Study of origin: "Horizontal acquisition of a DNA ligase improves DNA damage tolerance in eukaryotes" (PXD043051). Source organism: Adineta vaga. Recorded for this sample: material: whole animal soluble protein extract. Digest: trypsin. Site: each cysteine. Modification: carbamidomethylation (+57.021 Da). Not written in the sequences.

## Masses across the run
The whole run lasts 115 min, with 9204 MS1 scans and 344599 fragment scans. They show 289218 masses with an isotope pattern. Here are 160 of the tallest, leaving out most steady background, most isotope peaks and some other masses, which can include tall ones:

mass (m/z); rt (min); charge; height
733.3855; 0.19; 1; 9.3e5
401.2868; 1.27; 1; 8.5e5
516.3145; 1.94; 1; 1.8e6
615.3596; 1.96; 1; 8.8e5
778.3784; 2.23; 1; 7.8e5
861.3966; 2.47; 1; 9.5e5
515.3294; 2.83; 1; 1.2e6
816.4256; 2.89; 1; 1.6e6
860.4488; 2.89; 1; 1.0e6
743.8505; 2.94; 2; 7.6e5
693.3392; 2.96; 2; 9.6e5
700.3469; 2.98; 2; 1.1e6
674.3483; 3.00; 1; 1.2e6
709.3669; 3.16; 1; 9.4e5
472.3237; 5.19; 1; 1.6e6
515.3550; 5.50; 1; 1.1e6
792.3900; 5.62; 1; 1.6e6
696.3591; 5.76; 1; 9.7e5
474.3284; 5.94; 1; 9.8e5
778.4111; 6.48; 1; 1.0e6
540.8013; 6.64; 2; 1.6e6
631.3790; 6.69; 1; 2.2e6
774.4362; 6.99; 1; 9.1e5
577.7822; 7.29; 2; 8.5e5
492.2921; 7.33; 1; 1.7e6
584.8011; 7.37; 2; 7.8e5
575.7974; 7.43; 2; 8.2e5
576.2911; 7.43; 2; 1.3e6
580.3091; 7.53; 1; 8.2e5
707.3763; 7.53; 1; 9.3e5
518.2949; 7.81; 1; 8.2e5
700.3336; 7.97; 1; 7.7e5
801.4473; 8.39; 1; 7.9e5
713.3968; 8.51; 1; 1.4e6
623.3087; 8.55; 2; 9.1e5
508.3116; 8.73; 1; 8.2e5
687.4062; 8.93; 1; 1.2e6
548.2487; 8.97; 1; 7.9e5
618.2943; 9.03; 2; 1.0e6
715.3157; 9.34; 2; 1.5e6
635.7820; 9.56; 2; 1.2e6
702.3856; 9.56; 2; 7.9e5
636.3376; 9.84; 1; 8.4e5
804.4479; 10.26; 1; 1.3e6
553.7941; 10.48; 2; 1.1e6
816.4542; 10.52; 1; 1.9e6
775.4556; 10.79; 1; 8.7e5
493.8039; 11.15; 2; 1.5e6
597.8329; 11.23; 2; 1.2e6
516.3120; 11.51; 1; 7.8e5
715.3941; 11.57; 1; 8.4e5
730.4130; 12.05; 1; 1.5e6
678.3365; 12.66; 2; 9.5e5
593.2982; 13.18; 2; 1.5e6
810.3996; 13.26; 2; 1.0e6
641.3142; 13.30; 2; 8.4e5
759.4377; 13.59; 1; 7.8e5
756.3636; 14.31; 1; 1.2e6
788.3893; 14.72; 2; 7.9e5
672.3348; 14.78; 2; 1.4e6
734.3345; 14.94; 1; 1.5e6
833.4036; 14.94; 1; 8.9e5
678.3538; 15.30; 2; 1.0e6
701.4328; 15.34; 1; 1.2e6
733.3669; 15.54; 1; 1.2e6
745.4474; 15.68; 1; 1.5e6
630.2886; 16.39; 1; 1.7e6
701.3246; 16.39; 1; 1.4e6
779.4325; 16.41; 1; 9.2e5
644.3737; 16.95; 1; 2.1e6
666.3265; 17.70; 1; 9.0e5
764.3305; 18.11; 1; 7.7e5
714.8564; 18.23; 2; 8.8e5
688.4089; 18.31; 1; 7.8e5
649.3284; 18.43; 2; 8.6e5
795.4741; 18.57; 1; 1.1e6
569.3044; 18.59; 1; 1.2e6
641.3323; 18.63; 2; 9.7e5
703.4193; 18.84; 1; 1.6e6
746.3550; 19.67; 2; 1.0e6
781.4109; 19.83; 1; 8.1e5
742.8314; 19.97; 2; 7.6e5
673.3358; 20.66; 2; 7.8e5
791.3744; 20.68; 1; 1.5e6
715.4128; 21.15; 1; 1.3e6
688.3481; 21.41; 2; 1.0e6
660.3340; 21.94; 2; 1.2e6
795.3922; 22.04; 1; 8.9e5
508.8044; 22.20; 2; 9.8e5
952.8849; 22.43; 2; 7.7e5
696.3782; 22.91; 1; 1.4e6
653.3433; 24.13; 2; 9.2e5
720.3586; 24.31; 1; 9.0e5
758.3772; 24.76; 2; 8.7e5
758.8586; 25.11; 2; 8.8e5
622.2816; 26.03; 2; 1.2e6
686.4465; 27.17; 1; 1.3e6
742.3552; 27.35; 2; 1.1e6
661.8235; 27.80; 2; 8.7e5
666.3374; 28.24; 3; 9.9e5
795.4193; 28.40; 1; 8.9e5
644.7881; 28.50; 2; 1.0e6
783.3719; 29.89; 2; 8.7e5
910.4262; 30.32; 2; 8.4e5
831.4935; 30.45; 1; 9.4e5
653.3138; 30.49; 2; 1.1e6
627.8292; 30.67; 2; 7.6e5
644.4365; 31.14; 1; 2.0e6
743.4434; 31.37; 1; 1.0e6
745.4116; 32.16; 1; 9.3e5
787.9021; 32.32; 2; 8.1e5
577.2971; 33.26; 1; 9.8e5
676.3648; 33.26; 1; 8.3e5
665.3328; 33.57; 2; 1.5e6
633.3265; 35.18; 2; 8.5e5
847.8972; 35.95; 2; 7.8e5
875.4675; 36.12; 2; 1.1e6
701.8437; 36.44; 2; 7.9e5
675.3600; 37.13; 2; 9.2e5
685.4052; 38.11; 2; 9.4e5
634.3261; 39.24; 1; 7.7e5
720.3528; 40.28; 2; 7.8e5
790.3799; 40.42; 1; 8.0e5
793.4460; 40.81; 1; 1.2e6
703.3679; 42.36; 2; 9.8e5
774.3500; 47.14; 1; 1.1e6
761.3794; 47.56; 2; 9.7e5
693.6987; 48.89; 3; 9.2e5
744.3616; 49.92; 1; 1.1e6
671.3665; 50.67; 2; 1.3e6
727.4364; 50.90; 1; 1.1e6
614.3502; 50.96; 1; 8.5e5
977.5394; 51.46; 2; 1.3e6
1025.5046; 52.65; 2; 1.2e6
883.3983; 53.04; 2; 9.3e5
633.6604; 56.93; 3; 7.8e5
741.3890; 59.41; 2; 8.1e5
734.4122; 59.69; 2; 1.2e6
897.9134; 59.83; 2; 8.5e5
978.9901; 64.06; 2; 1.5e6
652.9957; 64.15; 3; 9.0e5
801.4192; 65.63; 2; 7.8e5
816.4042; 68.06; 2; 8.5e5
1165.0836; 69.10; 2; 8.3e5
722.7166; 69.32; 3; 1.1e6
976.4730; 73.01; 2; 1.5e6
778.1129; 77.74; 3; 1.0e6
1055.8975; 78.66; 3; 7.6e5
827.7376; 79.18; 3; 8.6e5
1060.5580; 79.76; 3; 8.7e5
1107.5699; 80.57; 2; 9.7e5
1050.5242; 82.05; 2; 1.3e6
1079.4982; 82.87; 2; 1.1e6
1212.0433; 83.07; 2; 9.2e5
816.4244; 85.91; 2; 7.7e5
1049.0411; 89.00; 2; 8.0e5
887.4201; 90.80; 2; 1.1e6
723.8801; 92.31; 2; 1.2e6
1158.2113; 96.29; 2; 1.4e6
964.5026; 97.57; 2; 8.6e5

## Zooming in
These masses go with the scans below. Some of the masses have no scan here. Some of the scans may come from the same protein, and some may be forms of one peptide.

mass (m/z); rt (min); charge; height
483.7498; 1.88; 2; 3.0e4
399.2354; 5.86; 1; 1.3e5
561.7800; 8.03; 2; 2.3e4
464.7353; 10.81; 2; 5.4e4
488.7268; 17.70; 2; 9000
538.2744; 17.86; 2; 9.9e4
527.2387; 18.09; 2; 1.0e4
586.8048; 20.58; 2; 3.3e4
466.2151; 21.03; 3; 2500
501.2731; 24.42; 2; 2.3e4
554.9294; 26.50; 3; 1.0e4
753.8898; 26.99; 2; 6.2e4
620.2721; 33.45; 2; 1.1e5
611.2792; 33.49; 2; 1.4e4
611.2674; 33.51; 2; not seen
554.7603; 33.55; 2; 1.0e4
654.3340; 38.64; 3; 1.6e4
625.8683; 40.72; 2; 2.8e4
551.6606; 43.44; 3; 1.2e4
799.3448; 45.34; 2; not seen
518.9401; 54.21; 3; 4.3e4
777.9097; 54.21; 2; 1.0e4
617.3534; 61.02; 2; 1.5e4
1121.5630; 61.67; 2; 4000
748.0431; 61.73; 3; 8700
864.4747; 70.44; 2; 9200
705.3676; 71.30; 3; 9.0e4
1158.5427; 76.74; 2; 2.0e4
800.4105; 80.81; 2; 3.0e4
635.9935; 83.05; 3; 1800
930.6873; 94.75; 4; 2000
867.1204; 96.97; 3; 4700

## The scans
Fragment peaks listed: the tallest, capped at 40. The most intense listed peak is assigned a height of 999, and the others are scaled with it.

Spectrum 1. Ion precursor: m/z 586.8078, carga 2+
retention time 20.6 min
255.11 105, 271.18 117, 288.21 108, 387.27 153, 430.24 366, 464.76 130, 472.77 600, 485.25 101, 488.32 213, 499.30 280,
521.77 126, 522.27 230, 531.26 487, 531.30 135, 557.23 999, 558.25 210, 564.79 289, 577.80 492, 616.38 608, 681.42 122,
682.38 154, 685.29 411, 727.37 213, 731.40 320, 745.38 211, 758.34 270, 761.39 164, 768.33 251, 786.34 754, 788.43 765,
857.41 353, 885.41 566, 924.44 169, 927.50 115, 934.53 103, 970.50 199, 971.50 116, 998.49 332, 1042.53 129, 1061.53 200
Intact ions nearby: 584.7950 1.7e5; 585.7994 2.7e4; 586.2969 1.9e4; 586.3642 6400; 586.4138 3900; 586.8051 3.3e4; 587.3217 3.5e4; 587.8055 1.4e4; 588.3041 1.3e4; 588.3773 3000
Potential peptides: unknown

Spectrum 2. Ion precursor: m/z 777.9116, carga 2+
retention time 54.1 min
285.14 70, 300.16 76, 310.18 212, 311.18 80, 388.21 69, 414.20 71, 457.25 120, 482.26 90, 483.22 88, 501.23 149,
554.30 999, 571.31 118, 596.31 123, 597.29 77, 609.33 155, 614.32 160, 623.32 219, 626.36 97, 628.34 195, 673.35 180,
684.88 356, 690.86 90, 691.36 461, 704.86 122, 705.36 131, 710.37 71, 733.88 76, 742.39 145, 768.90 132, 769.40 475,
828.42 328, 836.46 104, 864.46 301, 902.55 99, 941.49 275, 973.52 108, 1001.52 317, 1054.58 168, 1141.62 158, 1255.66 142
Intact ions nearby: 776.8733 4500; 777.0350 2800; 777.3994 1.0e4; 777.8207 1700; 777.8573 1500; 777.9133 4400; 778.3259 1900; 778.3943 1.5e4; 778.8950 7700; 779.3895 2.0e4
Potential peptides:
1. ADLNSLLHHPFYK, probability 0.75
Peak identities:
300.16,b3+
310.18,y2+
388.21,internal LHH
414.20,b4+
457.25,y3+
483.22,b5-H2O+
501.23,b5+
554.30,y4+
571.31,y9++
596.31,b6-H2O+
597.29,b6-NH3+
614.32,b6+
623.32,b11++
628.34,y10++
684.88,y11++
691.36,y5+
704.86,b12++
705.36,b12++ isotope
710.37,b7-NH3+
733.88,y12-NH3++
742.39,y12++
768.90,parent-H2O++
769.40,parent-NH3++
828.42,y6+
836.46,a8+
864.46,b8+
941.49,y7+
1001.52,b9+
1054.58,y8+
1141.62,y9+
1255.66,y10+

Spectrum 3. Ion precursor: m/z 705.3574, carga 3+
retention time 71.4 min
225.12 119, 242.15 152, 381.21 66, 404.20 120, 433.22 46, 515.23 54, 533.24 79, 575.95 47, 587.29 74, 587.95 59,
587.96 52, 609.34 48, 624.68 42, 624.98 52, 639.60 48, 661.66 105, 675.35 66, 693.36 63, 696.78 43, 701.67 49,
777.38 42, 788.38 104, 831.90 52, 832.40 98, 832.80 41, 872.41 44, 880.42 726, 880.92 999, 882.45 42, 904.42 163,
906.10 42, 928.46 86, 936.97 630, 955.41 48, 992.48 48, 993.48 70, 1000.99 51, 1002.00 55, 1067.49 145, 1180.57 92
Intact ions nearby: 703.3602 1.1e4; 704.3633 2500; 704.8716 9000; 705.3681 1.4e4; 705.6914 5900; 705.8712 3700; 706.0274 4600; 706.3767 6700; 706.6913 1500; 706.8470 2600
Potential peptides:
1. LQLPSTFFLYENKEPCK, probability 0.99
Source protein: RanBD1 domain-containing protein (IZO911_LOCUS8309, A0A813UR32, Adineta steineri)
Peak identities:
225.12,b2-NH3+
242.15,b2+
404.20,y3+
515.23,y4-H2O+
533.24,y4+
587.29,y14+++
624.98,y15+++
693.36,internal PSTFFL
788.38,y12++
831.90,y13++
832.40,y13++ isotope
880.42,y14++
880.92,y14++ isotope
904.42,y7+
936.97,y15++
992.48,y16-NH3++
1000.99,y16++
1067.49,y8+
1180.57,y9+

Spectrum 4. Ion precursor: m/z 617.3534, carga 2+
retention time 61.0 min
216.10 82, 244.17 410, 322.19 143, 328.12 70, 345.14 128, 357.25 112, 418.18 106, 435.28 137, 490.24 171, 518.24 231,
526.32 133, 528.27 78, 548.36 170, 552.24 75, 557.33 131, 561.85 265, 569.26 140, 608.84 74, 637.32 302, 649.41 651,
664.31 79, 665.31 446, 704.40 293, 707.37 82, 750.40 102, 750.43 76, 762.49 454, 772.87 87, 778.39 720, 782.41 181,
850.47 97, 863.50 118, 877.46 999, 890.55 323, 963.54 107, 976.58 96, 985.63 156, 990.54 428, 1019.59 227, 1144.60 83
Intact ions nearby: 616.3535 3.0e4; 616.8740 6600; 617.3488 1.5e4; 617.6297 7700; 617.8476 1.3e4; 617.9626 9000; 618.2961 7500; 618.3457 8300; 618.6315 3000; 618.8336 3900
Potential peptides:
1. (-17.03)-QAPTHFLVIPK, probability 0.98
Source protein: HIT domain-containing protein (EDS130_LOCUS14440, A0A814G9R2, Adineta ricciae)
Peak identities:
244.17,y2+
357.25,y3+
490.24,a5+
518.24,b5+
526.32,y9++
561.85,y10++
608.84,parent-NH3++
637.32,a6+
665.31,b6+
750.40,a7+
778.39,b7+
877.46,b8+
990.54,b9+

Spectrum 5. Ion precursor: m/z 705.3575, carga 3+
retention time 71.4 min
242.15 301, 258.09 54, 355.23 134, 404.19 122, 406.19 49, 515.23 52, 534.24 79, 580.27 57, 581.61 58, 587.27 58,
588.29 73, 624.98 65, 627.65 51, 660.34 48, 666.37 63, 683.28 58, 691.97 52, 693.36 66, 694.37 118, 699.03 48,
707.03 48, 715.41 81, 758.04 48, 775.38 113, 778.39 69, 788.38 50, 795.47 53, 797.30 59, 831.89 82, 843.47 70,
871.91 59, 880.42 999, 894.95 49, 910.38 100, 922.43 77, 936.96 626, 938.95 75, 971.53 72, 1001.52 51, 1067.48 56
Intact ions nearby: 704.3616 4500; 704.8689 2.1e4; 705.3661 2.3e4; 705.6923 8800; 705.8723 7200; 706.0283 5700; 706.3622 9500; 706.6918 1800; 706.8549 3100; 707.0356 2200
Same precursor as scan 3 and at about the same time. Recurring here: that scan's b2+, y3+, y8+, y12++, y13++, y14++, y15++ and y15+++.
Potential peptides:
1. LQLPSTFFLYENKEPCK, probability 0.90
Source protein: RanBD1 domain-containing protein (IZO911_LOCUS8309, A0A813UR32, Adineta steineri)
Peak identities:
242.15,b2+
258.09,internal PC
355.23,b3+
404.19,y3+
406.19,internal LYE
515.23,y4-H2O+
534.24,y8++
580.27,internal PSTFF
624.98,y15+++
693.36,internal PSTFFL
775.38,y6+
788.38,y12++
831.89,y13++
871.91,y14-NH3++
880.42,y14++
936.96,y15++
1067.48,y8+

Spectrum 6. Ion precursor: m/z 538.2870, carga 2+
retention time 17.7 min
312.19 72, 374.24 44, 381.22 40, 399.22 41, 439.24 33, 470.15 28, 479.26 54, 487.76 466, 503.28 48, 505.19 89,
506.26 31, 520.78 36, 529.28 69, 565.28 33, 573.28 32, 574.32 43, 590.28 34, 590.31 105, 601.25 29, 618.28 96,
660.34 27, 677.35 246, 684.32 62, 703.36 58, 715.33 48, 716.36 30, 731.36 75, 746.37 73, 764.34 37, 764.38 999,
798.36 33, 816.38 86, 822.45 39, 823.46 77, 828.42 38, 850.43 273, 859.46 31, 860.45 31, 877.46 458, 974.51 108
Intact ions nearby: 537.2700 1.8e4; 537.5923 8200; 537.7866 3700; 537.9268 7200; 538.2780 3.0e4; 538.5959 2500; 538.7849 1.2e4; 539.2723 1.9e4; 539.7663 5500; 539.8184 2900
Potential peptides:
1. TPLSSSENIK, probability 0.99
Source protein: RanBD1 domain-containing protein (IZO911_LOCUS8309, A0A813UR32, Adineta steineri)
Peak identities:
312.19,b3+
374.24,y3+
381.22,b4-H2O+
399.22,b4+
439.24,y8++
487.76,y9++
503.28,y4+
529.28,parent-H2O++
573.28,b6+
590.31,y5+
677.35,y6+
684.32,b7-H2O+
746.37,y7-H2O+
764.38,y7+
798.36,b8-H2O+
816.38,b8+
859.46,y8-H2O+
860.45,y8-NH3+
877.46,y8+
974.51,y9+

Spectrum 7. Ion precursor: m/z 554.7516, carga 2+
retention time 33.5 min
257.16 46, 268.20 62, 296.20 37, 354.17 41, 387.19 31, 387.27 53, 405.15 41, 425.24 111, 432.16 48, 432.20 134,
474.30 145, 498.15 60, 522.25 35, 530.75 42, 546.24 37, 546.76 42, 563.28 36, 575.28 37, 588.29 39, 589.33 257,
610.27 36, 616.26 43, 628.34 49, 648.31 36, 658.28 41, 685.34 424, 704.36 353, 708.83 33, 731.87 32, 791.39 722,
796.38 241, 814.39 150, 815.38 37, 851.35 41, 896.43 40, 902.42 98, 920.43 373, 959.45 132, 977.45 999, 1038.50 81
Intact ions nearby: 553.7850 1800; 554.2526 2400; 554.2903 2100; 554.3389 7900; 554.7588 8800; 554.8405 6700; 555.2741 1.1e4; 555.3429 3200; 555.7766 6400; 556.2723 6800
Potential peptides:
1. MGESDDSLVR, probability 0.50
2. MGESDDSIVR, probability 0.50
Source protein: Small ribosomal subunit protein eS21 (XAT740_LOCUS35413, A0A815MH16, Adineta ricciae)
Peak identities for the leading candidate:
257.16,y2-NH3+
405.15,b4+
474.30,y4+
546.24,parent-NH3++
589.33,y5+
704.36,y6+
791.39,y7+
902.42,y8-H2O+
920.43,y8+
959.45,y9-H2O+
977.45,y9+

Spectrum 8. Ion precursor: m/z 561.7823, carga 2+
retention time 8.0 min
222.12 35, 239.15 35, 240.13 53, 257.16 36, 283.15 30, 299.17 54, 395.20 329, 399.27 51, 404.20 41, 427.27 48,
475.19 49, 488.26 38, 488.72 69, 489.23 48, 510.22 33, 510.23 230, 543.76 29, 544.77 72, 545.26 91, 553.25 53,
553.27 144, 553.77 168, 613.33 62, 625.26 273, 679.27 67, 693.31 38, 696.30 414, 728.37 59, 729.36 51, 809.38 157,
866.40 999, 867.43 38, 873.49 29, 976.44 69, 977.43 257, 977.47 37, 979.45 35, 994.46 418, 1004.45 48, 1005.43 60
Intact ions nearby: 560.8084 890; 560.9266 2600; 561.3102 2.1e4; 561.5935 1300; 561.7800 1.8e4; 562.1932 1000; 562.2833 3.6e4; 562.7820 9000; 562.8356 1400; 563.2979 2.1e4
Potential peptides:
1. KQGLADDGYR, probability 0.99
Source protein: HIT domain-containing protein (EDS130_LOCUS14440, A0A814G9R2, Adineta ricciae)
Peak identities:
239.15,b2-H2O+
240.13,b2-NH3+
257.16,b2+
299.17,internal QGL
395.20,y3+
399.27,a4+
427.27,b4+
488.72,y9-H2O++
510.23,y4+
553.27,parent-NH3++
553.77,parent-NH3++ isotope
613.33,b6+
625.26,y5+
679.27,y6-NH3+
696.30,y6+
809.38,y7+
866.40,y8+
976.44,y9-H2O+
977.43,y9-NH3+
994.46,y9+

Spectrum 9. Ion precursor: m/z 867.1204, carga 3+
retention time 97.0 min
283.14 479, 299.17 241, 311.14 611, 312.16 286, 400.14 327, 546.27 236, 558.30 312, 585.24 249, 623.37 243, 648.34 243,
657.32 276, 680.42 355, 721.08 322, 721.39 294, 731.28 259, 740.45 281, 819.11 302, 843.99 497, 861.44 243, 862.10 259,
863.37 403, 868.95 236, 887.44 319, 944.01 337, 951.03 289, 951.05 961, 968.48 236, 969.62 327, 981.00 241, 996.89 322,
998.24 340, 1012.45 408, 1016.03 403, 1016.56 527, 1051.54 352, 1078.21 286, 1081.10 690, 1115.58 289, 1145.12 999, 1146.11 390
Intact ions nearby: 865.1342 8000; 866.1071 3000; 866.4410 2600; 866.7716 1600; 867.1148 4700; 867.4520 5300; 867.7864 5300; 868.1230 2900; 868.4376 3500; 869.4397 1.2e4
Potential peptides:
1. FYEQMDVESLLNYVKPILID(+14.02)R, probability 0.20
2. FYEQMDVE(+14.02)SLLNYVKPILIDR, probability 0.10
Source protein: 28S ribosomal protein S30, mitochondrial (XAT740_LOCUS26959, A0A815AUF2, Adineta ricciae), if the peptide is right
Peak identities for the leading candidate:
283.14,a2+
311.14,b2+
843.99,y14++
951.05,y16++
1016.56,y17++
1145.12,y19++

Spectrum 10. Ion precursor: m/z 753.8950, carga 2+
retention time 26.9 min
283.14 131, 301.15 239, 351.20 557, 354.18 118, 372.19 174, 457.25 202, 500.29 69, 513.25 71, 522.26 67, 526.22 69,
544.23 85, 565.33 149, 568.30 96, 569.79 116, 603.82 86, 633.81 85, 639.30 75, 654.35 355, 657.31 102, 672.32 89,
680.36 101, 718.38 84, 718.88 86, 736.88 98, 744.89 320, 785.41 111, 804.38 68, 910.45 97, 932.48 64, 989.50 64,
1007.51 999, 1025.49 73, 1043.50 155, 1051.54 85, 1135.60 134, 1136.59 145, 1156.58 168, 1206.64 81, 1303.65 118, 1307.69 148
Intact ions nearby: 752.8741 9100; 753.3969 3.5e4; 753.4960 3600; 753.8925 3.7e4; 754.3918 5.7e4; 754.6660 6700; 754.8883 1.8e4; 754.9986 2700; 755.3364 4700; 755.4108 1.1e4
Potential peptides:
1. AQTAKPTEDTIFGK, probability 0.99
Source protein: HIT domain-containing protein (EDS130_LOCUS14440, A0A814G9R2, Adineta ricciae)
Peak identities:
283.14,b3-H2O+
301.15,b3+
351.20,y3+
354.18,b4-H2O+
372.19,b4+
500.29,b5+
513.25,b10-H2O++
522.26,b10++
544.23,internal PTEDT
565.33,y5+
568.30,y10++
569.79,b11-H2O++
603.82,y11++
654.35,y12++
657.31,internal PTEDTI
672.32,b13-NH3++
680.36,y6+
718.38,y13++
718.88,y13++ isotope
744.89,parent-H2O++
910.45,y8+
989.50,y9-H2O+
1007.51,y9+
1025.49,b10-H2O+
1043.50,b10+
1135.60,y10+
1136.59,y10+ isotope
1156.58,b11+
1206.64,y11+
1303.65,b12+
1307.69,y12+

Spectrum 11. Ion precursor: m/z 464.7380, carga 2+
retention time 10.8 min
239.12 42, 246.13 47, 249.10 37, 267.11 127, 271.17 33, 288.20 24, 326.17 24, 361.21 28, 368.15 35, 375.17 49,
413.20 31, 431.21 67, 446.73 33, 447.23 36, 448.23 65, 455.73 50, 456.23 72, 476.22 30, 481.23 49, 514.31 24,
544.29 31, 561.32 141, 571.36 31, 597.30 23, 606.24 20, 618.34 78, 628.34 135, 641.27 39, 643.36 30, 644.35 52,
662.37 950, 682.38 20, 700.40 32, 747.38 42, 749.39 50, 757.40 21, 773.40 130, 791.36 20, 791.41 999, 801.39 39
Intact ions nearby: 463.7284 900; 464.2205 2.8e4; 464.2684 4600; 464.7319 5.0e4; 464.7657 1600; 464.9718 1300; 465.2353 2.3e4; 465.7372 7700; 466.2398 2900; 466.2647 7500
Potential peptides:
1. HETLCIR, probability 0.99
Source protein: RanBD1 domain-containing protein (IZO911_LOCUS8309, A0A813UR32, Adineta steineri)
Peak identities:
239.12,a2+
249.10,b2-H2O+
267.11,b2+
271.17,y2-NH3+
288.20,y2+
368.15,b3+
375.17,internal TLC
431.21,y3-NH3+
448.23,y3+
455.73,parent-H2O++
481.23,b4+
544.29,y4-NH3+
561.32,y4+
641.27,b5+
644.35,y5-H2O+
662.37,y5+
773.40,y6-H2O+
791.41,y6+

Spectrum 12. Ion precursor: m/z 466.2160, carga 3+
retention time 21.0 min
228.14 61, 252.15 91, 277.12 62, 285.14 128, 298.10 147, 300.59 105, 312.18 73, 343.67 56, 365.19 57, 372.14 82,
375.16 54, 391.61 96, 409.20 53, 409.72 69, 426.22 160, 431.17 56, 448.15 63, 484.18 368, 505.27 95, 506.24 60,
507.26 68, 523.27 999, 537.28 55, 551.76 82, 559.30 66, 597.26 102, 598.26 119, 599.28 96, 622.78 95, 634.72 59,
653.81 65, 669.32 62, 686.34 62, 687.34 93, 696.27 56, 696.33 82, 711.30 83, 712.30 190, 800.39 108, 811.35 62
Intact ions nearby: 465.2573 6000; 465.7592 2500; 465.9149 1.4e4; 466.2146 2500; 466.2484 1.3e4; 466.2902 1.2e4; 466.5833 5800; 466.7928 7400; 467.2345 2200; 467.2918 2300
Potential peptides:
1. HCWLNYPNHR, probability 0.99
Source protein: TLC domain-containing protein (EDS130_LOCUS17450, A0A814KM75, Adineta ricciae)
Peak identities:
298.10,b2+
312.18,y2+
343.67,y5++
409.20,y3-NH3+
426.22,y3+
484.18,b3+
506.24,y4-NH3+
523.27,y4+
597.26,b4+
669.32,y5-NH3+
686.34,y5+
711.30,b5+
800.39,y6+

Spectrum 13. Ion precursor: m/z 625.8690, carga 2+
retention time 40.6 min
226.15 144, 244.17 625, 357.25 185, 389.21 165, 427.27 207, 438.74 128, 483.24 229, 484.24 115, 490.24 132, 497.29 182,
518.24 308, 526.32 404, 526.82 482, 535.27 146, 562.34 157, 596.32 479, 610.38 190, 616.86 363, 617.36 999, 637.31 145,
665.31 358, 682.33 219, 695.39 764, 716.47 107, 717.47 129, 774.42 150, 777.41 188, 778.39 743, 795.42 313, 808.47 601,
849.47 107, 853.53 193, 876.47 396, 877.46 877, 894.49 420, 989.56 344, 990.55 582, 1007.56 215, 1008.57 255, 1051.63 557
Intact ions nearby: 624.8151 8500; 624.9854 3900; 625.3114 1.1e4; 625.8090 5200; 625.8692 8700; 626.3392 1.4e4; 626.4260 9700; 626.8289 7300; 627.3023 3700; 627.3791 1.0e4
Against scan 4, the neutral mass is about 17.03 Da heavier. The peaks in common include that scan's y2+, y3+ and y9++. Shifted by that mass: that scan's b5+ to 535.27, b6+ to 682.33, b7+ to 795.42, b8+ to 894.49, b9+ to 1007.56.
Potential peptides:
1. QAPTHFLVIPK, probability 0.99
Source protein: HIT domain-containing protein (EDS130_LOCUS14440, A0A814G9R2, Adineta ricciae)
Peak identities:
226.15,y2-H2O+
244.17,y2+
357.25,y3+
389.21,b7-H2O++
427.27,y7++
438.74,b8-H2O++
483.24,internal PTHF
497.29,internal HFLV
518.24,b5-NH3+
526.32,y9++
526.82,y9++ isotope
535.27,b5+
596.32,internal PTHFL
616.86,parent-H2O++
617.36,parent-NH3++
665.31,b6-NH3+
682.33,b6+
695.39,internal PTHFLV
716.47,y6+
777.41,b7-H2O+
778.39,b7-NH3+
795.42,b7+
853.53,y7+
876.47,b8-H2O+
877.46,b8-NH3+
894.49,b8+
989.56,b9-H2O+
990.55,b9-NH3+
1007.56,b9+
1008.57,b9+ isotope
1051.63,y9+

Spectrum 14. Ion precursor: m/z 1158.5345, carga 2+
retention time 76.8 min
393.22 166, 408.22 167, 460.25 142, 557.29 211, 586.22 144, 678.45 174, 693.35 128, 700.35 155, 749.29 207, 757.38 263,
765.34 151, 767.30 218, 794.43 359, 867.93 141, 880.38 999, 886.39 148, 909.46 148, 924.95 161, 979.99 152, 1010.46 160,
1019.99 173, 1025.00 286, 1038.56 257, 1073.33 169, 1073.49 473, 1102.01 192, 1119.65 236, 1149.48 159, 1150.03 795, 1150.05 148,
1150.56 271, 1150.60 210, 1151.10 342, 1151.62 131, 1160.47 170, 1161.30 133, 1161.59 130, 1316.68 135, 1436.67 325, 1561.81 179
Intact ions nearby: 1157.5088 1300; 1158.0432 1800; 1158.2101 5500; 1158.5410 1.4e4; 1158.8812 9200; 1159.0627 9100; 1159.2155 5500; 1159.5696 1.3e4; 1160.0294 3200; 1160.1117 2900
Potential peptides: unassigned

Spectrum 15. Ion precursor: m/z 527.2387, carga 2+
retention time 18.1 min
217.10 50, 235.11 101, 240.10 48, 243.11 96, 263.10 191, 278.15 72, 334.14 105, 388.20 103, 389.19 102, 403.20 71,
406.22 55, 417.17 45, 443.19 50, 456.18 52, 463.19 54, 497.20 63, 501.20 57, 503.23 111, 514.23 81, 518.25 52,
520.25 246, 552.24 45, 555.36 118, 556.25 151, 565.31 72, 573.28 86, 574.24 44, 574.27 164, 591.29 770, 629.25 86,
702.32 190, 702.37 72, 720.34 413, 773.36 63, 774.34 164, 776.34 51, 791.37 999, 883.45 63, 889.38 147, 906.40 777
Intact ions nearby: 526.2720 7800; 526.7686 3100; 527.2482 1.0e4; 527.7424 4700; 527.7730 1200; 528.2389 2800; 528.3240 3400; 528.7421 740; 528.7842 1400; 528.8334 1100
Potential peptides:
1. FDAEANQMK, probability 0.99
Source protein: RanBD1 domain-containing protein (IZO911_LOCUS8309, A0A813UR32, Adineta steineri)
Peak identities:
235.11,a2+
243.11,internal NQ
263.10,b2+
278.15,y2+
334.14,b3+
388.20,y3-H2O+
389.19,y3-NH3+
406.22,y3+
443.19,internal EANQ
463.19,b4+
503.23,y4-NH3+
520.25,y4+
574.27,y5-NH3+
591.29,y5+
702.32,y6-H2O+
720.34,y6+
773.36,y7-H2O+
774.34,y7-NH3+
791.37,y7+
889.38,y8-NH3+
906.40,y8+

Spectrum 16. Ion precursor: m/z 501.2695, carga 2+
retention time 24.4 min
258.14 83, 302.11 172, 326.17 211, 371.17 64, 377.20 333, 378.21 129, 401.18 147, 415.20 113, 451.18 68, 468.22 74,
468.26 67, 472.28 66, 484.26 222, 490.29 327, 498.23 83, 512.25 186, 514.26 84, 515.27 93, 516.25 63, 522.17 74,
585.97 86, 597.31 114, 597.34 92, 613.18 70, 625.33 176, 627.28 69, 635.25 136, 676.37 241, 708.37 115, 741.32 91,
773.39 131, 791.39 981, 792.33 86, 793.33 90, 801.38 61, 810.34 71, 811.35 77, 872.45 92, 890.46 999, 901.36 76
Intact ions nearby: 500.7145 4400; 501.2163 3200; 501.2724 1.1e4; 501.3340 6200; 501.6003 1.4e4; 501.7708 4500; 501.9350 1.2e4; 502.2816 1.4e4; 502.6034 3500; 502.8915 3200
Potential peptides:
1. DWPIITEK, probability 0.40
Source protein: ATP-grasp domain-containing protein (IZO911_LOCUS13577, A0A818LSQ0, Adineta steineri), if the peptide is right
Peak identities:
258.14,y2-H2O+
302.11,b2+
371.17,a3+
377.20,y3+
472.28,y4-H2O+
484.26,a4+
490.29,y4+
512.25,b4+
597.34,a5+
625.33,b5+
708.37,b6-H2O+

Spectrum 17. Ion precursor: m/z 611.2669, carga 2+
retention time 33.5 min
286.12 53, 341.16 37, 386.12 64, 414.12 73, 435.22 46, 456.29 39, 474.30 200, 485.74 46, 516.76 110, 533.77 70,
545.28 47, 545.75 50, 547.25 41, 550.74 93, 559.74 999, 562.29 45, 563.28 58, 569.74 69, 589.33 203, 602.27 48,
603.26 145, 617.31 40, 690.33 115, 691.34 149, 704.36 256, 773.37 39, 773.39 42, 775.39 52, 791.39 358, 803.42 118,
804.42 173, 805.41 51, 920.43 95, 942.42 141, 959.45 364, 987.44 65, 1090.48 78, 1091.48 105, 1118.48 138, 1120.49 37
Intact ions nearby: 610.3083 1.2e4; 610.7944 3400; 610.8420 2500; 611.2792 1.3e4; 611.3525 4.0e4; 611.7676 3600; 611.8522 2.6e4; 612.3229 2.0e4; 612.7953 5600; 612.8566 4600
Potential peptides:
1. MMGE(-18.01)SDDSLVR, probability 0.40
2. MMGE(-18.01)SDDSIVR, probability 0.40
Source protein: Small ribosomal subunit protein eS21 (XAT740_LOCUS35413, A0A815MH16, Adineta ricciae), if the peptide is right
Peak identities for the leading candidate:
474.30,y4+
545.75,y10++
589.33,y5+
704.36,y6+
791.39,y7+
942.42,y9-NH3+
959.45,y9+
1090.48,y10+
1091.48,y10+ isotope

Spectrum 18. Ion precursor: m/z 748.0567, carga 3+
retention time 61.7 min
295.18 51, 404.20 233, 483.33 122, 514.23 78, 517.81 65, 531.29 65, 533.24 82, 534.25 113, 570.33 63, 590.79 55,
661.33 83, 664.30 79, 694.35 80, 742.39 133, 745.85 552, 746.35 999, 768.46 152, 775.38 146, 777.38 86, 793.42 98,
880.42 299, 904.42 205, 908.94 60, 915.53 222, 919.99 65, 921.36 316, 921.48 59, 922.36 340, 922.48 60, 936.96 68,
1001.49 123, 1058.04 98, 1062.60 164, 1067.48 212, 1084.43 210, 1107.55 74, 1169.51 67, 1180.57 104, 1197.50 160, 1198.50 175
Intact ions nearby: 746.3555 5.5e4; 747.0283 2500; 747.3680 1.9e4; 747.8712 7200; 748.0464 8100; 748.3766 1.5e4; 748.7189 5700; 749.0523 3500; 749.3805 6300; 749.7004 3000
Compared with scan 5, the neutral mass is about 128.10 Da heavier. Shared peaks include scan 5's y3+, y6+, y8+, y8++, y14++ and y15++. Shifted by that mass: scan 5's b3+ to 483.33 (b4+ here).
Potential peptides:
1. KLQLPSTFFLYENKEPCK, probability 0.99
Source protein: RanBD1 domain-containing protein (IZO911_LOCUS8309, A0A813UR32, Adineta steineri)
Peak identities:
404.20,y3+
483.33,b4+
533.24,y4+
534.25,y8++
590.79,y9++
661.33,y5+
742.39,parent-NH3+++
768.46,b7+
775.38,y6+
880.42,y14++
904.42,y7+
915.53,b8+
919.99,b15++
936.96,y15++
1062.60,b9+
1067.48,y8+
1180.57,y9+

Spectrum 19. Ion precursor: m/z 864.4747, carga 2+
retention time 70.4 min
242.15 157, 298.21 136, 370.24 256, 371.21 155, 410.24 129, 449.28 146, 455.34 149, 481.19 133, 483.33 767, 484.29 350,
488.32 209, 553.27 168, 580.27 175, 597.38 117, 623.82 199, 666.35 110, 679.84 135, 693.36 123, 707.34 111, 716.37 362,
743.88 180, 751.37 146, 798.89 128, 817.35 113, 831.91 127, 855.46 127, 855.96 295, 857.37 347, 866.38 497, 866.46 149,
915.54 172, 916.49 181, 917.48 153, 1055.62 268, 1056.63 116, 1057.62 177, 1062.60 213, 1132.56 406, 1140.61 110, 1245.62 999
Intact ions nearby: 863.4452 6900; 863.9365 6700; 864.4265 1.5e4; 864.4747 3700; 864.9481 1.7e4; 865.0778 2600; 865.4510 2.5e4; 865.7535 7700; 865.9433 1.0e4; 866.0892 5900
Against scan 18, the neutral mass is about 514.21 Da lighter. The peaks in common include scan 18's b4+, b8+ and b9+. Shifted by that mass: that scan's y8+ to 553.27 (y4+ here), y9+ to 666.35 (y5+ here).
Potential peptides:
1. KLQLPSTFFLYENK, probability 0.90
Source protein: RanBD1 domain-containing protein (IZO911_LOCUS8309, A0A813UR32, Adineta steineri)
Peak identities:
370.24,b3+
455.34,a4+
483.33,b4+
553.27,y4+
580.27,internal PSTFF
666.35,y5+
679.84,y11++
693.36,internal PSTFFL
743.88,y12++
855.46,parent-H2O++
855.96,parent-NH3++
915.54,b8+
1062.60,b9+
1245.62,y10+
Probable co-eluting peptide: IALWLSEGQNETVIR/2 at m/z 864.97, with b3+ 298.21, b4+ 484.29, y4+ 488.32, b5+ 597.38, y8+ 916.49, y10+ 1132.56

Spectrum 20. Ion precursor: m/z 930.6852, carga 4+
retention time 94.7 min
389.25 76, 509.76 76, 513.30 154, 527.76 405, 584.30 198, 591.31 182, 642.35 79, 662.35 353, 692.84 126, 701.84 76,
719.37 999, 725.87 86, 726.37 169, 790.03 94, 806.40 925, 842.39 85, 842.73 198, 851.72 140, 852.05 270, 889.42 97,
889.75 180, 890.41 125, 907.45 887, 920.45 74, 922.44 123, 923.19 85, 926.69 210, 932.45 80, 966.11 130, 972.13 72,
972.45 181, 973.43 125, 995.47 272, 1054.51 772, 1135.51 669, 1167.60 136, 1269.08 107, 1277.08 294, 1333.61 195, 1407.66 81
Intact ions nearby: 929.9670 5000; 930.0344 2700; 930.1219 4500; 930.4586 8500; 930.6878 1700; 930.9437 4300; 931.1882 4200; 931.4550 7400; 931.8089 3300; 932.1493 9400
Potential peptides: unidentified

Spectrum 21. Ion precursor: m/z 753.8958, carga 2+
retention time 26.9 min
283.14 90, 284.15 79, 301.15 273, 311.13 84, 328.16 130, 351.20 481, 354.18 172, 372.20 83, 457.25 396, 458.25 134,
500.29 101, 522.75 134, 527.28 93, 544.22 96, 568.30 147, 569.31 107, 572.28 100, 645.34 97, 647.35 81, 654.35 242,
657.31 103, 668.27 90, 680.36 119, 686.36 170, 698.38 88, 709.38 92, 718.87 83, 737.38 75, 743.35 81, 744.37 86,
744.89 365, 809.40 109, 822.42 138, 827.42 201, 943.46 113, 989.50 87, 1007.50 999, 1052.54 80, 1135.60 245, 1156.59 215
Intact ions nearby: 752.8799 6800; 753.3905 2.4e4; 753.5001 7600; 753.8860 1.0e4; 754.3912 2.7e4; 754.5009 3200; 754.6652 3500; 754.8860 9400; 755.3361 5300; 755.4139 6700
The same precursor as scan 10 and at about the same time. Shared peaks include that scan's b5+, b11+, y3+, y6+, y9+, y10+, y10++ and y12++.
Potential peptides:
1. AQTAKPTEDTIFGK, probability 0.99
Source protein: HIT domain-containing protein (EDS130_LOCUS14440, A0A814G9R2, Adineta ricciae)
Peak identities:
283.14,b3-H2O+
301.15,b3+
351.20,y3+
354.18,b4-H2O+
500.29,b5+
544.22,internal PTEDT
568.30,y10++
645.34,y12-H2O++
654.35,y12++
657.31,internal PTEDTI
680.36,y6+
698.38,b7+
709.38,y13-H2O++
744.89,parent-H2O++
809.40,y7+
827.42,b8+
989.50,y9-H2O+
1007.50,y9+
1135.60,y10+
1156.59,b11+

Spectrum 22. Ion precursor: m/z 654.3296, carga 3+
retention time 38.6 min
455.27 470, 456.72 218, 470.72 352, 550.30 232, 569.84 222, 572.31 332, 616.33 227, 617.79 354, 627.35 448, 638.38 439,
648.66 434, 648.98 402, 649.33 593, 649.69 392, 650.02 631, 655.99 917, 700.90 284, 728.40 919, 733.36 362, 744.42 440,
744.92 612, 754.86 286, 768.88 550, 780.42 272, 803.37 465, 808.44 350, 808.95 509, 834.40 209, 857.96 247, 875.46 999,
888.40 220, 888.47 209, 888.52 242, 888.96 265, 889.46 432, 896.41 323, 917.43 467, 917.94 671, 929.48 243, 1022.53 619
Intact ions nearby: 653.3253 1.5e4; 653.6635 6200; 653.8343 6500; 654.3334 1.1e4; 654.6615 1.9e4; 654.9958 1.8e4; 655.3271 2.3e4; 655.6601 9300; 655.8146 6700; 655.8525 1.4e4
Potential peptides:
1. NACQSVYHLHIHVLGGR, probability 0.90
Source protein: HIT domain-containing protein (EDS130_LOCUS14440, A0A814G9R2, Adineta ricciae)
Peak identities:
569.84,y10++
638.38,y6+
648.66,parent-NH3+++
700.90,y12++
744.42,y13++
744.92,y13++ isotope
888.47,y15++
888.52,y8+

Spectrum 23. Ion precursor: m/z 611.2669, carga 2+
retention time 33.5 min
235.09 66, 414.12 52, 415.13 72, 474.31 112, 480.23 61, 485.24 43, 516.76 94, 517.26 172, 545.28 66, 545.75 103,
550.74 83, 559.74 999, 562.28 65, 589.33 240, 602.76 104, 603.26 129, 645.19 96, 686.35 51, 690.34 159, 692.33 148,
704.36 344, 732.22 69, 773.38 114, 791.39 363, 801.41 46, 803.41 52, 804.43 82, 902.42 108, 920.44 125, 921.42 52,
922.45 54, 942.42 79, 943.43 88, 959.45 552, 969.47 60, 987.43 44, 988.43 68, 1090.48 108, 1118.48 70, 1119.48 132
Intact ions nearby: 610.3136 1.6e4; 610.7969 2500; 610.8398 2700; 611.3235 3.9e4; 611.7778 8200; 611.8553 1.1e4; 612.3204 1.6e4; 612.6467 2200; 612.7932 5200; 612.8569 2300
Potential peptides:
1. MMGE(-18.01)SDDSLVR, probability 0.40
2. MMGE(-18.01)SDDSIVR, probability 0.40
Source protein: Small ribosomal subunit protein eS21 (XAT740_LOCUS35413, A0A815MH16, Adineta ricciae), if the peptide is right
Peak identities for the leading candidate:
235.09,a2+
474.31,y4+
480.23,y9++
545.75,y10++
589.33,y5+
602.76,parent-NH3++
686.35,y6-H2O+
704.36,y6+
773.38,y7-H2O+
791.39,y7+
902.42,y8+
942.42,y9-NH3+
943.43,y9-NH3+ isotope
959.45,y9+
1090.48,y10+

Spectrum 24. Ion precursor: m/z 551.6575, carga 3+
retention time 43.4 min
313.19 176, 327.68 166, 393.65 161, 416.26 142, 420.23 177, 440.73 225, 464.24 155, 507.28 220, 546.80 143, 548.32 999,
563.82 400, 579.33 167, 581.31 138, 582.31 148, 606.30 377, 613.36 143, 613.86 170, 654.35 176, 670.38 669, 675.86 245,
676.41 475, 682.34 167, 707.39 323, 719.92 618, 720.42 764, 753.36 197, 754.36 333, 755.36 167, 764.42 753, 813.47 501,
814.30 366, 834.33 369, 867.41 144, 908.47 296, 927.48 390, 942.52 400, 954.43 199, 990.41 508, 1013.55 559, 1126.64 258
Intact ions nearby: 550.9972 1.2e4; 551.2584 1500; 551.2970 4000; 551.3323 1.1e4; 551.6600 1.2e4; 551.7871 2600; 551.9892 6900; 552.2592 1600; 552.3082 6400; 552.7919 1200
Potential peptides:
1. TIVNVLAEHKPYLR, probability 0.99
Source protein: 28S ribosomal protein S30, mitochondrial (XAT740_LOCUS26959, A0A815AUF2, Adineta ricciae)
Peak identities:
313.19,internal VNV
507.28,y8++
548.32,y4+
563.82,y9++
613.36,y10++
613.86,y10++ isotope
670.38,y11++
676.41,y5+
719.92,y12++
720.42,y12++ isotope
813.47,y6+
942.52,y7+
1013.55,y8+
1126.64,y9+

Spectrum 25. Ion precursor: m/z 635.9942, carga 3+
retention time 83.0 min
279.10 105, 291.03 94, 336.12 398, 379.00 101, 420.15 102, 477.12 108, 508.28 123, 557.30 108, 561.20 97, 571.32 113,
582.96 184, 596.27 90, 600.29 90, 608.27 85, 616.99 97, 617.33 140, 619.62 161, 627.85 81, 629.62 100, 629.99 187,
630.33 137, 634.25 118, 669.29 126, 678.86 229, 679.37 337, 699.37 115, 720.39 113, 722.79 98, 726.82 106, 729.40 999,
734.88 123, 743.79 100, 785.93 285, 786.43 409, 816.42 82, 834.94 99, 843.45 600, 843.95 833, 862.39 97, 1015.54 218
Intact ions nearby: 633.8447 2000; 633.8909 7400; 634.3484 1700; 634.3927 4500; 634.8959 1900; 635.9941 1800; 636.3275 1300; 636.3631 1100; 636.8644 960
Potential peptides:
1. GYDLTGTALHFINEINK, probability 0.90
Source protein: G domain-containing protein (OKA104_LOCUS14830, A0A813VRM3, Adineta steineri)
Peak identities:
279.10,internal YD
336.12,b3+
616.99,y16+++
617.33,y5+
629.99,parent-H2O+++
678.86,y12++
679.37,y12++ isotope
720.39,y13-H2O++
729.40,y13++
785.93,y14++
786.43,y14++ isotope
834.94,y15-NH3++
843.45,y15++
843.95,y15++ isotope

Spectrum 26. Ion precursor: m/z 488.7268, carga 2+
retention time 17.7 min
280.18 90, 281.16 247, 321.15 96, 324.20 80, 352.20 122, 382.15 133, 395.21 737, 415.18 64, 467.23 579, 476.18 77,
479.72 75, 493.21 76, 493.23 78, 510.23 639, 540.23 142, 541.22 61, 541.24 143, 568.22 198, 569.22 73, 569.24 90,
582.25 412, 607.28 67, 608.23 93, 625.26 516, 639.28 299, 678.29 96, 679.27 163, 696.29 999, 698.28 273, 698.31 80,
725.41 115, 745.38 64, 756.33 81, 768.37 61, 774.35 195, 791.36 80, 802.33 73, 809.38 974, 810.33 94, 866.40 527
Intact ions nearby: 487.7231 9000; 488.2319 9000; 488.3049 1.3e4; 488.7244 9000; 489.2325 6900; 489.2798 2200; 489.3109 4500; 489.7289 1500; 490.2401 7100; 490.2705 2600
Potential peptides: none found

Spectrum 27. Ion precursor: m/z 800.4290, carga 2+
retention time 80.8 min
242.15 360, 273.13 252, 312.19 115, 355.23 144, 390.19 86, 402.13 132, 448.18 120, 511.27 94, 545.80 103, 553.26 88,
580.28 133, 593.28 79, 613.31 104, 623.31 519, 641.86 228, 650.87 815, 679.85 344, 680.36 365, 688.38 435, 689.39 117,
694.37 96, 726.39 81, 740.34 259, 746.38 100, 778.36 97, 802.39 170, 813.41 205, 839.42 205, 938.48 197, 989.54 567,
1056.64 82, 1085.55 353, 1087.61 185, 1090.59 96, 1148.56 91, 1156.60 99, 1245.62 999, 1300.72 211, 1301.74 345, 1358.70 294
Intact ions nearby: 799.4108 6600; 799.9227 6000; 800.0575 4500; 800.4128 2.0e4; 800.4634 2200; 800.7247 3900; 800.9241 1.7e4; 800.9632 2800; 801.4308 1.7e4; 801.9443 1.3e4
Compared with scan 19, this peptide measures about 128.09 Da lighter. Shared peaks include that scan's y4+, y10+ and y11++. Shifted by that mass: that scan's b3+ to 242.15 (b2+ here), b4+ to 355.23 (b3+ here).
Potential peptides:
1. LQLPSTFFLYENK, probability 0.99
Source protein: RanBD1 domain-containing protein (IZO911_LOCUS8309, A0A813UR32, Adineta steineri)
Peak identities:
242.15,b2+
355.23,b3+
390.19,y3+
553.26,y4+
580.28,internal PSTFF
623.31,y10++
679.85,y11++
813.41,y6+
1148.56,y9+
1245.62,y10+
1358.70,y11+

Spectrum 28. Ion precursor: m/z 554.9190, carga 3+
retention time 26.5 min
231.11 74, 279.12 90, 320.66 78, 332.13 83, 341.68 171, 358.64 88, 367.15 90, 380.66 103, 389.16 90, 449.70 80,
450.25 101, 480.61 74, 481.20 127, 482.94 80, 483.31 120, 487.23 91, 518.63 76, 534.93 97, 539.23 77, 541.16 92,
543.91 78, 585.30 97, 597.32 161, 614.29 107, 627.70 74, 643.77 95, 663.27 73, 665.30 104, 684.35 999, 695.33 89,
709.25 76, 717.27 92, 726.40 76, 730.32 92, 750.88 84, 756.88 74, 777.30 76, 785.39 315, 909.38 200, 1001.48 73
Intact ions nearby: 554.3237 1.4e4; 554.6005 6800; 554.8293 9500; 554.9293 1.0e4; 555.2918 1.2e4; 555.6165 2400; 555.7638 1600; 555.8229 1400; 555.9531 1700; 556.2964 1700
Potential peptides:
1. WHHDSNTTSFQFR, probability 0.99
Source protein: 28S ribosomal protein S30, mitochondrial (XAT740_LOCUS26959, A0A815AUF2, Adineta ricciae)
Peak identities:
332.13,b5++
389.16,b6++
450.25,y3+
481.20,b8-H2O++
597.32,y4+
663.27,b5+
684.35,y5+
730.32,y12-NH3++
777.30,b6+
785.39,y6+

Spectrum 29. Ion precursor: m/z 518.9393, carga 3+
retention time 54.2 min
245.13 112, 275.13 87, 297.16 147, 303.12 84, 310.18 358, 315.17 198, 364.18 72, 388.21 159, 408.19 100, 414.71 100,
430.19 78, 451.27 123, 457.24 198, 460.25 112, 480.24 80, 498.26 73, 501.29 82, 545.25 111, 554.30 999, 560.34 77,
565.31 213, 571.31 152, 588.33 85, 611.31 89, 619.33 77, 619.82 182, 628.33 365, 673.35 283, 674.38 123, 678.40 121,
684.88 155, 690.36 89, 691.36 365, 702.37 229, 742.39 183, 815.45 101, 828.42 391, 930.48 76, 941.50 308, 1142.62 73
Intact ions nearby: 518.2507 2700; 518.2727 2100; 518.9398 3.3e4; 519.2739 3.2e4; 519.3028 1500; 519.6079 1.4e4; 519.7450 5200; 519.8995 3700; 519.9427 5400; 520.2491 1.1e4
Potential peptides:
1. ADLNSLLHHPFYK, probability 0.75
Peak identities:
245.13,internal PF
275.13,internal HH
297.16,internal LNS-H2O
310.18,y2+
315.17,internal LNS
388.21,internal LHH
408.19,internal PFY
414.71,y6++
430.19,internal DLNS
451.27,internal SLLH
457.24,y3+
501.29,internal LLHH
545.25,internal HPFY
554.30,y4+
571.31,y9++
619.33,y10-H2O++
619.82,y10-NH3++
628.33,y10++
684.88,y11++
691.36,y5+
742.39,y12++
828.42,y6+
941.50,y7+

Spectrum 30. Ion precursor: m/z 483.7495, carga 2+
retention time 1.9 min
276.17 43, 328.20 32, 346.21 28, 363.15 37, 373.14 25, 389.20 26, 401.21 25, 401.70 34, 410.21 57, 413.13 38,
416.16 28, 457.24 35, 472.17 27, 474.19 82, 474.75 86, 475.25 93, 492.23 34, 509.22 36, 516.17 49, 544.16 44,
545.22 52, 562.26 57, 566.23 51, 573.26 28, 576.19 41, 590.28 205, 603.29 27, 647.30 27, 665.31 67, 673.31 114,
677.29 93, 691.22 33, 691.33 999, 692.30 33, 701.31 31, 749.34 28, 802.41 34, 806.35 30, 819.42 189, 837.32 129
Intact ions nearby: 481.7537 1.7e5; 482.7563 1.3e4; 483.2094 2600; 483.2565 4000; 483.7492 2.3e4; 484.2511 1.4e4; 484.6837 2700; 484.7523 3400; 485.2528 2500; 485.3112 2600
Potential peptides:
1. FKTDEQAK, probability 0.99
Source protein: RanBD1 domain-containing protein (IZO911_LOCUS8309, A0A813UR32, Adineta steineri)
Peak identities:
276.17,b2+
328.20,y3-H2O+
346.21,y3+
373.14,internal DEQ
401.21,y7-H2O++
410.21,y7++
457.24,y4-H2O+
474.19,internal TDEQ
474.75,parent-H2O++
475.25,y4+
573.26,y5-NH3+
590.28,y5+
673.31,y6-H2O+
691.33,y6+
749.34,b6+
802.41,y7-NH3+
819.42,y7+

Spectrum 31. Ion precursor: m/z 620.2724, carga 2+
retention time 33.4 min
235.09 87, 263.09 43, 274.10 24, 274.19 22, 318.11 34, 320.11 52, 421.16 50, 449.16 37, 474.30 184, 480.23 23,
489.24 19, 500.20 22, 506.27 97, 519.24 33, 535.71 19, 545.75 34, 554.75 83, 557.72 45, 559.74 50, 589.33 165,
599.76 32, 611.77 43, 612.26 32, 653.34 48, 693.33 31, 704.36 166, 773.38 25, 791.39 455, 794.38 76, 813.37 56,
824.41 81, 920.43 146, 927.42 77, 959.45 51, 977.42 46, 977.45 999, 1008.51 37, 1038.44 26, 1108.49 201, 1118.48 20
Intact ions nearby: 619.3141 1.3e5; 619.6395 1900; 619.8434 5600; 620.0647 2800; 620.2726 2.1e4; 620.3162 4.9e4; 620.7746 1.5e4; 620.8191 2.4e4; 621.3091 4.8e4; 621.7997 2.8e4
Potential peptides:
1. MMGESDDSLVR, probability 0.90
2. MMGESDDSIVR, probability 0.10
Source protein: Small ribosomal subunit protein eS21 (XAT740_LOCUS35413, A0A815MH16, Adineta ricciae)
Peak identities for the leading candidate:
235.09,a2+
263.09,b2+
274.10,internal GES
274.19,y2+
318.11,internal MGE
320.11,b3+
421.16,a4+
449.16,b4+
474.30,y4+
480.23,y9-H2O++
489.24,y9++
545.75,y10-H2O++
554.75,y10++
589.33,y5+
704.36,y6+
773.38,y7-H2O+
791.39,y7+
920.43,y8+
959.45,y9-H2O+
977.45,y9+
1108.49,y10+

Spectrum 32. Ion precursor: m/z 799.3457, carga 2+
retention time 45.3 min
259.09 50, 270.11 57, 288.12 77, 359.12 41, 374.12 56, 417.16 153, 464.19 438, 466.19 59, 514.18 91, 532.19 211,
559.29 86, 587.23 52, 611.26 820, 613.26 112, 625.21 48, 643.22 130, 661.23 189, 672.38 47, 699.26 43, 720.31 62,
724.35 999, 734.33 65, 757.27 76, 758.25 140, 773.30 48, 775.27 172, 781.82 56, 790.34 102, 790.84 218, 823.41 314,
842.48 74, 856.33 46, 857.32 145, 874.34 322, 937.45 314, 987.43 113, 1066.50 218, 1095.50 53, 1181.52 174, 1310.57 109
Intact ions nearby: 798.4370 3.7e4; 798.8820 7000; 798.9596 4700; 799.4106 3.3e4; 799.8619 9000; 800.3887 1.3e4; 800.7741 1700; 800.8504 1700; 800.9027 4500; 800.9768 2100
Potential peptides:
1. TGEEDENVLFCER, probability 0.99
Source protein: RanBD1 domain-containing protein (IZO911_LOCUS8309, A0A813UR32, Adineta steineri)
Peak identities:
259.09,internal EE
270.11,b3-H2O+
288.12,b3+
374.12,internal EED
417.16,b4+
464.19,y3+
514.18,b5-H2O+
532.19,b5+
611.26,y4+
643.22,b6-H2O+
661.23,b6+
720.31,y11++
724.35,y5+
757.27,b7-H2O+
758.25,b7-NH3+
775.27,b7+
790.34,parent-H2O++
790.84,parent-NH3++
823.41,y6+
856.33,b8-H2O+
857.32,b8-NH3+
874.34,b8+
937.45,y7+
987.43,b9+
1066.50,y8+
1181.52,y9+
1310.57,y10+

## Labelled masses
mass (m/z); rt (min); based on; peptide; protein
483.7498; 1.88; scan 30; FKTDEQAK; RanBD1 domain-containing protein (A0A813UR32)
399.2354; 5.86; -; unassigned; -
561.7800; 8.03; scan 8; KQGLADDGYR; HIT domain-containing protein (A0A814G9R2)
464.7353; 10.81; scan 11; HETLCIR; RanBD1 domain-containing protein (A0A813UR32)
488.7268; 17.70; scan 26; unassigned; -
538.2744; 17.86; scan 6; TPLSSSENIK; RanBD1 domain-containing protein (A0A813UR32)
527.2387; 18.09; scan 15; FDAEANQMK; RanBD1 domain-containing protein (A0A813UR32)
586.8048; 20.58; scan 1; unassigned; -
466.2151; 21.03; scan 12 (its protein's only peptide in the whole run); HCWLNYPNHR; TLC domain-containing protein (A0A814KM75) (rests on one peptide)
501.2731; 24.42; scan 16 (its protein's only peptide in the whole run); DWPIITEK (only a guess); ATP-grasp domain-containing protein (A0A818LSQ0), if the peptide is right (rests on one peptide)
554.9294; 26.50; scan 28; WHHDSNTTSFQFR; 28S ribosomal protein S30, mitochondrial (A0A815AUF2)
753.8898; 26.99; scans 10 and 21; AQTAKPTEDTIFGK; HIT domain-containing protein (A0A814G9R2)
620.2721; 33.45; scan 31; MMGESDDSLVR; Small ribosomal subunit protein eS21 (A0A815MH16)
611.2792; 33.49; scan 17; MMGE(-18.01)SDDSLVR (only a guess); Small ribosomal subunit protein eS21 (A0A815MH16), if the peptide is right
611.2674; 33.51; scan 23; MMGE(-18.01)SDDSLVR (only a guess); Small ribosomal subunit protein eS21 (A0A815MH16), if the peptide is right
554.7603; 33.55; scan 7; MGESDDSLVR (I or L uncertain); Small ribosomal subunit protein eS21 (A0A815MH16)
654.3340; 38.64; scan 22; NACQSVYHLHIHVLGGR; HIT domain-containing protein (A0A814G9R2)
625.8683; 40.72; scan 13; QAPTHFLVIPK; HIT domain-containing protein (A0A814G9R2)
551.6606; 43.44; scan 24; TIVNVLAEHKPYLR; 28S ribosomal protein S30, mitochondrial (A0A815AUF2)
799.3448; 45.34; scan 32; TGEEDENVLFCER; RanBD1 domain-containing protein (A0A813UR32)
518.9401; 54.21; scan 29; ADLNSLLHHPFYK (uncertain); -
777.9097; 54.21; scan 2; ADLNSLLHHPFYK (uncertain); -
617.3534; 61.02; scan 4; (-17.03)-QAPTHFLVIPK; HIT domain-containing protein (A0A814G9R2)
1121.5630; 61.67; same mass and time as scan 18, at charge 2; KLQLPSTFFLYENKEPCK; RanBD1 domain-containing protein (A0A813UR32)
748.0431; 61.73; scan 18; KLQLPSTFFLYENKEPCK; RanBD1 domain-containing protein (A0A813UR32)
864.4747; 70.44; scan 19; KLQLPSTFFLYENK; RanBD1 domain-containing protein (A0A813UR32)
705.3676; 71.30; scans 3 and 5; LQLPSTFFLYENKEPCK; RanBD1 domain-containing protein (A0A813UR32)
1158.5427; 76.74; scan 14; unassigned; -
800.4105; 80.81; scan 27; LQLPSTFFLYENK; RanBD1 domain-containing protein (A0A813UR32)
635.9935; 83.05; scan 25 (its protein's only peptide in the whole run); GYDLTGTALHFINEINK; G domain-containing protein (A0A813VRM3) (rests on one peptide)
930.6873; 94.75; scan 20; unassigned; -
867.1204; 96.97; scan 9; FYEQMDVESLLNYVKPILID(+14.02)R (only a guess); 28S ribosomal protein S30, mitochondrial (A0A815AUF2), if the peptide is right

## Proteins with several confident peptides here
- Scans 3, 5, 6, 11, 15, 18, 19, 27, 30 and 32: 9 peptides of RanBD1 domain-containing protein (IZO911_LOCUS8309, A0A813UR32, Adineta steineri). These scans cover residues 529-541, 621-635, 697-714, 761-770 and 1037-1045 of its 1143 residues.
- Scans 4, 8, 10, 13, 21 and 22: 4 peptides of HIT domain-containing protein (EDS130_LOCUS14440, A0A814G9R2, Adineta ricciae). These scans cover residues 139-152, 178-188, 218-227 and 235-251 of its 258 residues.
- Scans 7 and 31: 2 peptides of Small ribosomal subunit protein eS21 (XAT740_LOCUS35413, A0A815MH16, Adineta ricciae). These scans cover residues 65-75 of its 93 residues. Scans 17 and 23 may belong here too.
- Scans 24 and 28: 2 peptides of 28S ribosomal protein S30, mitochondrial (XAT740_LOCUS26959, A0A815AUF2, Adineta ricciae). These scans cover residues 223-236 and 264-276 of its 575 residues. Scan 9 may belong here too.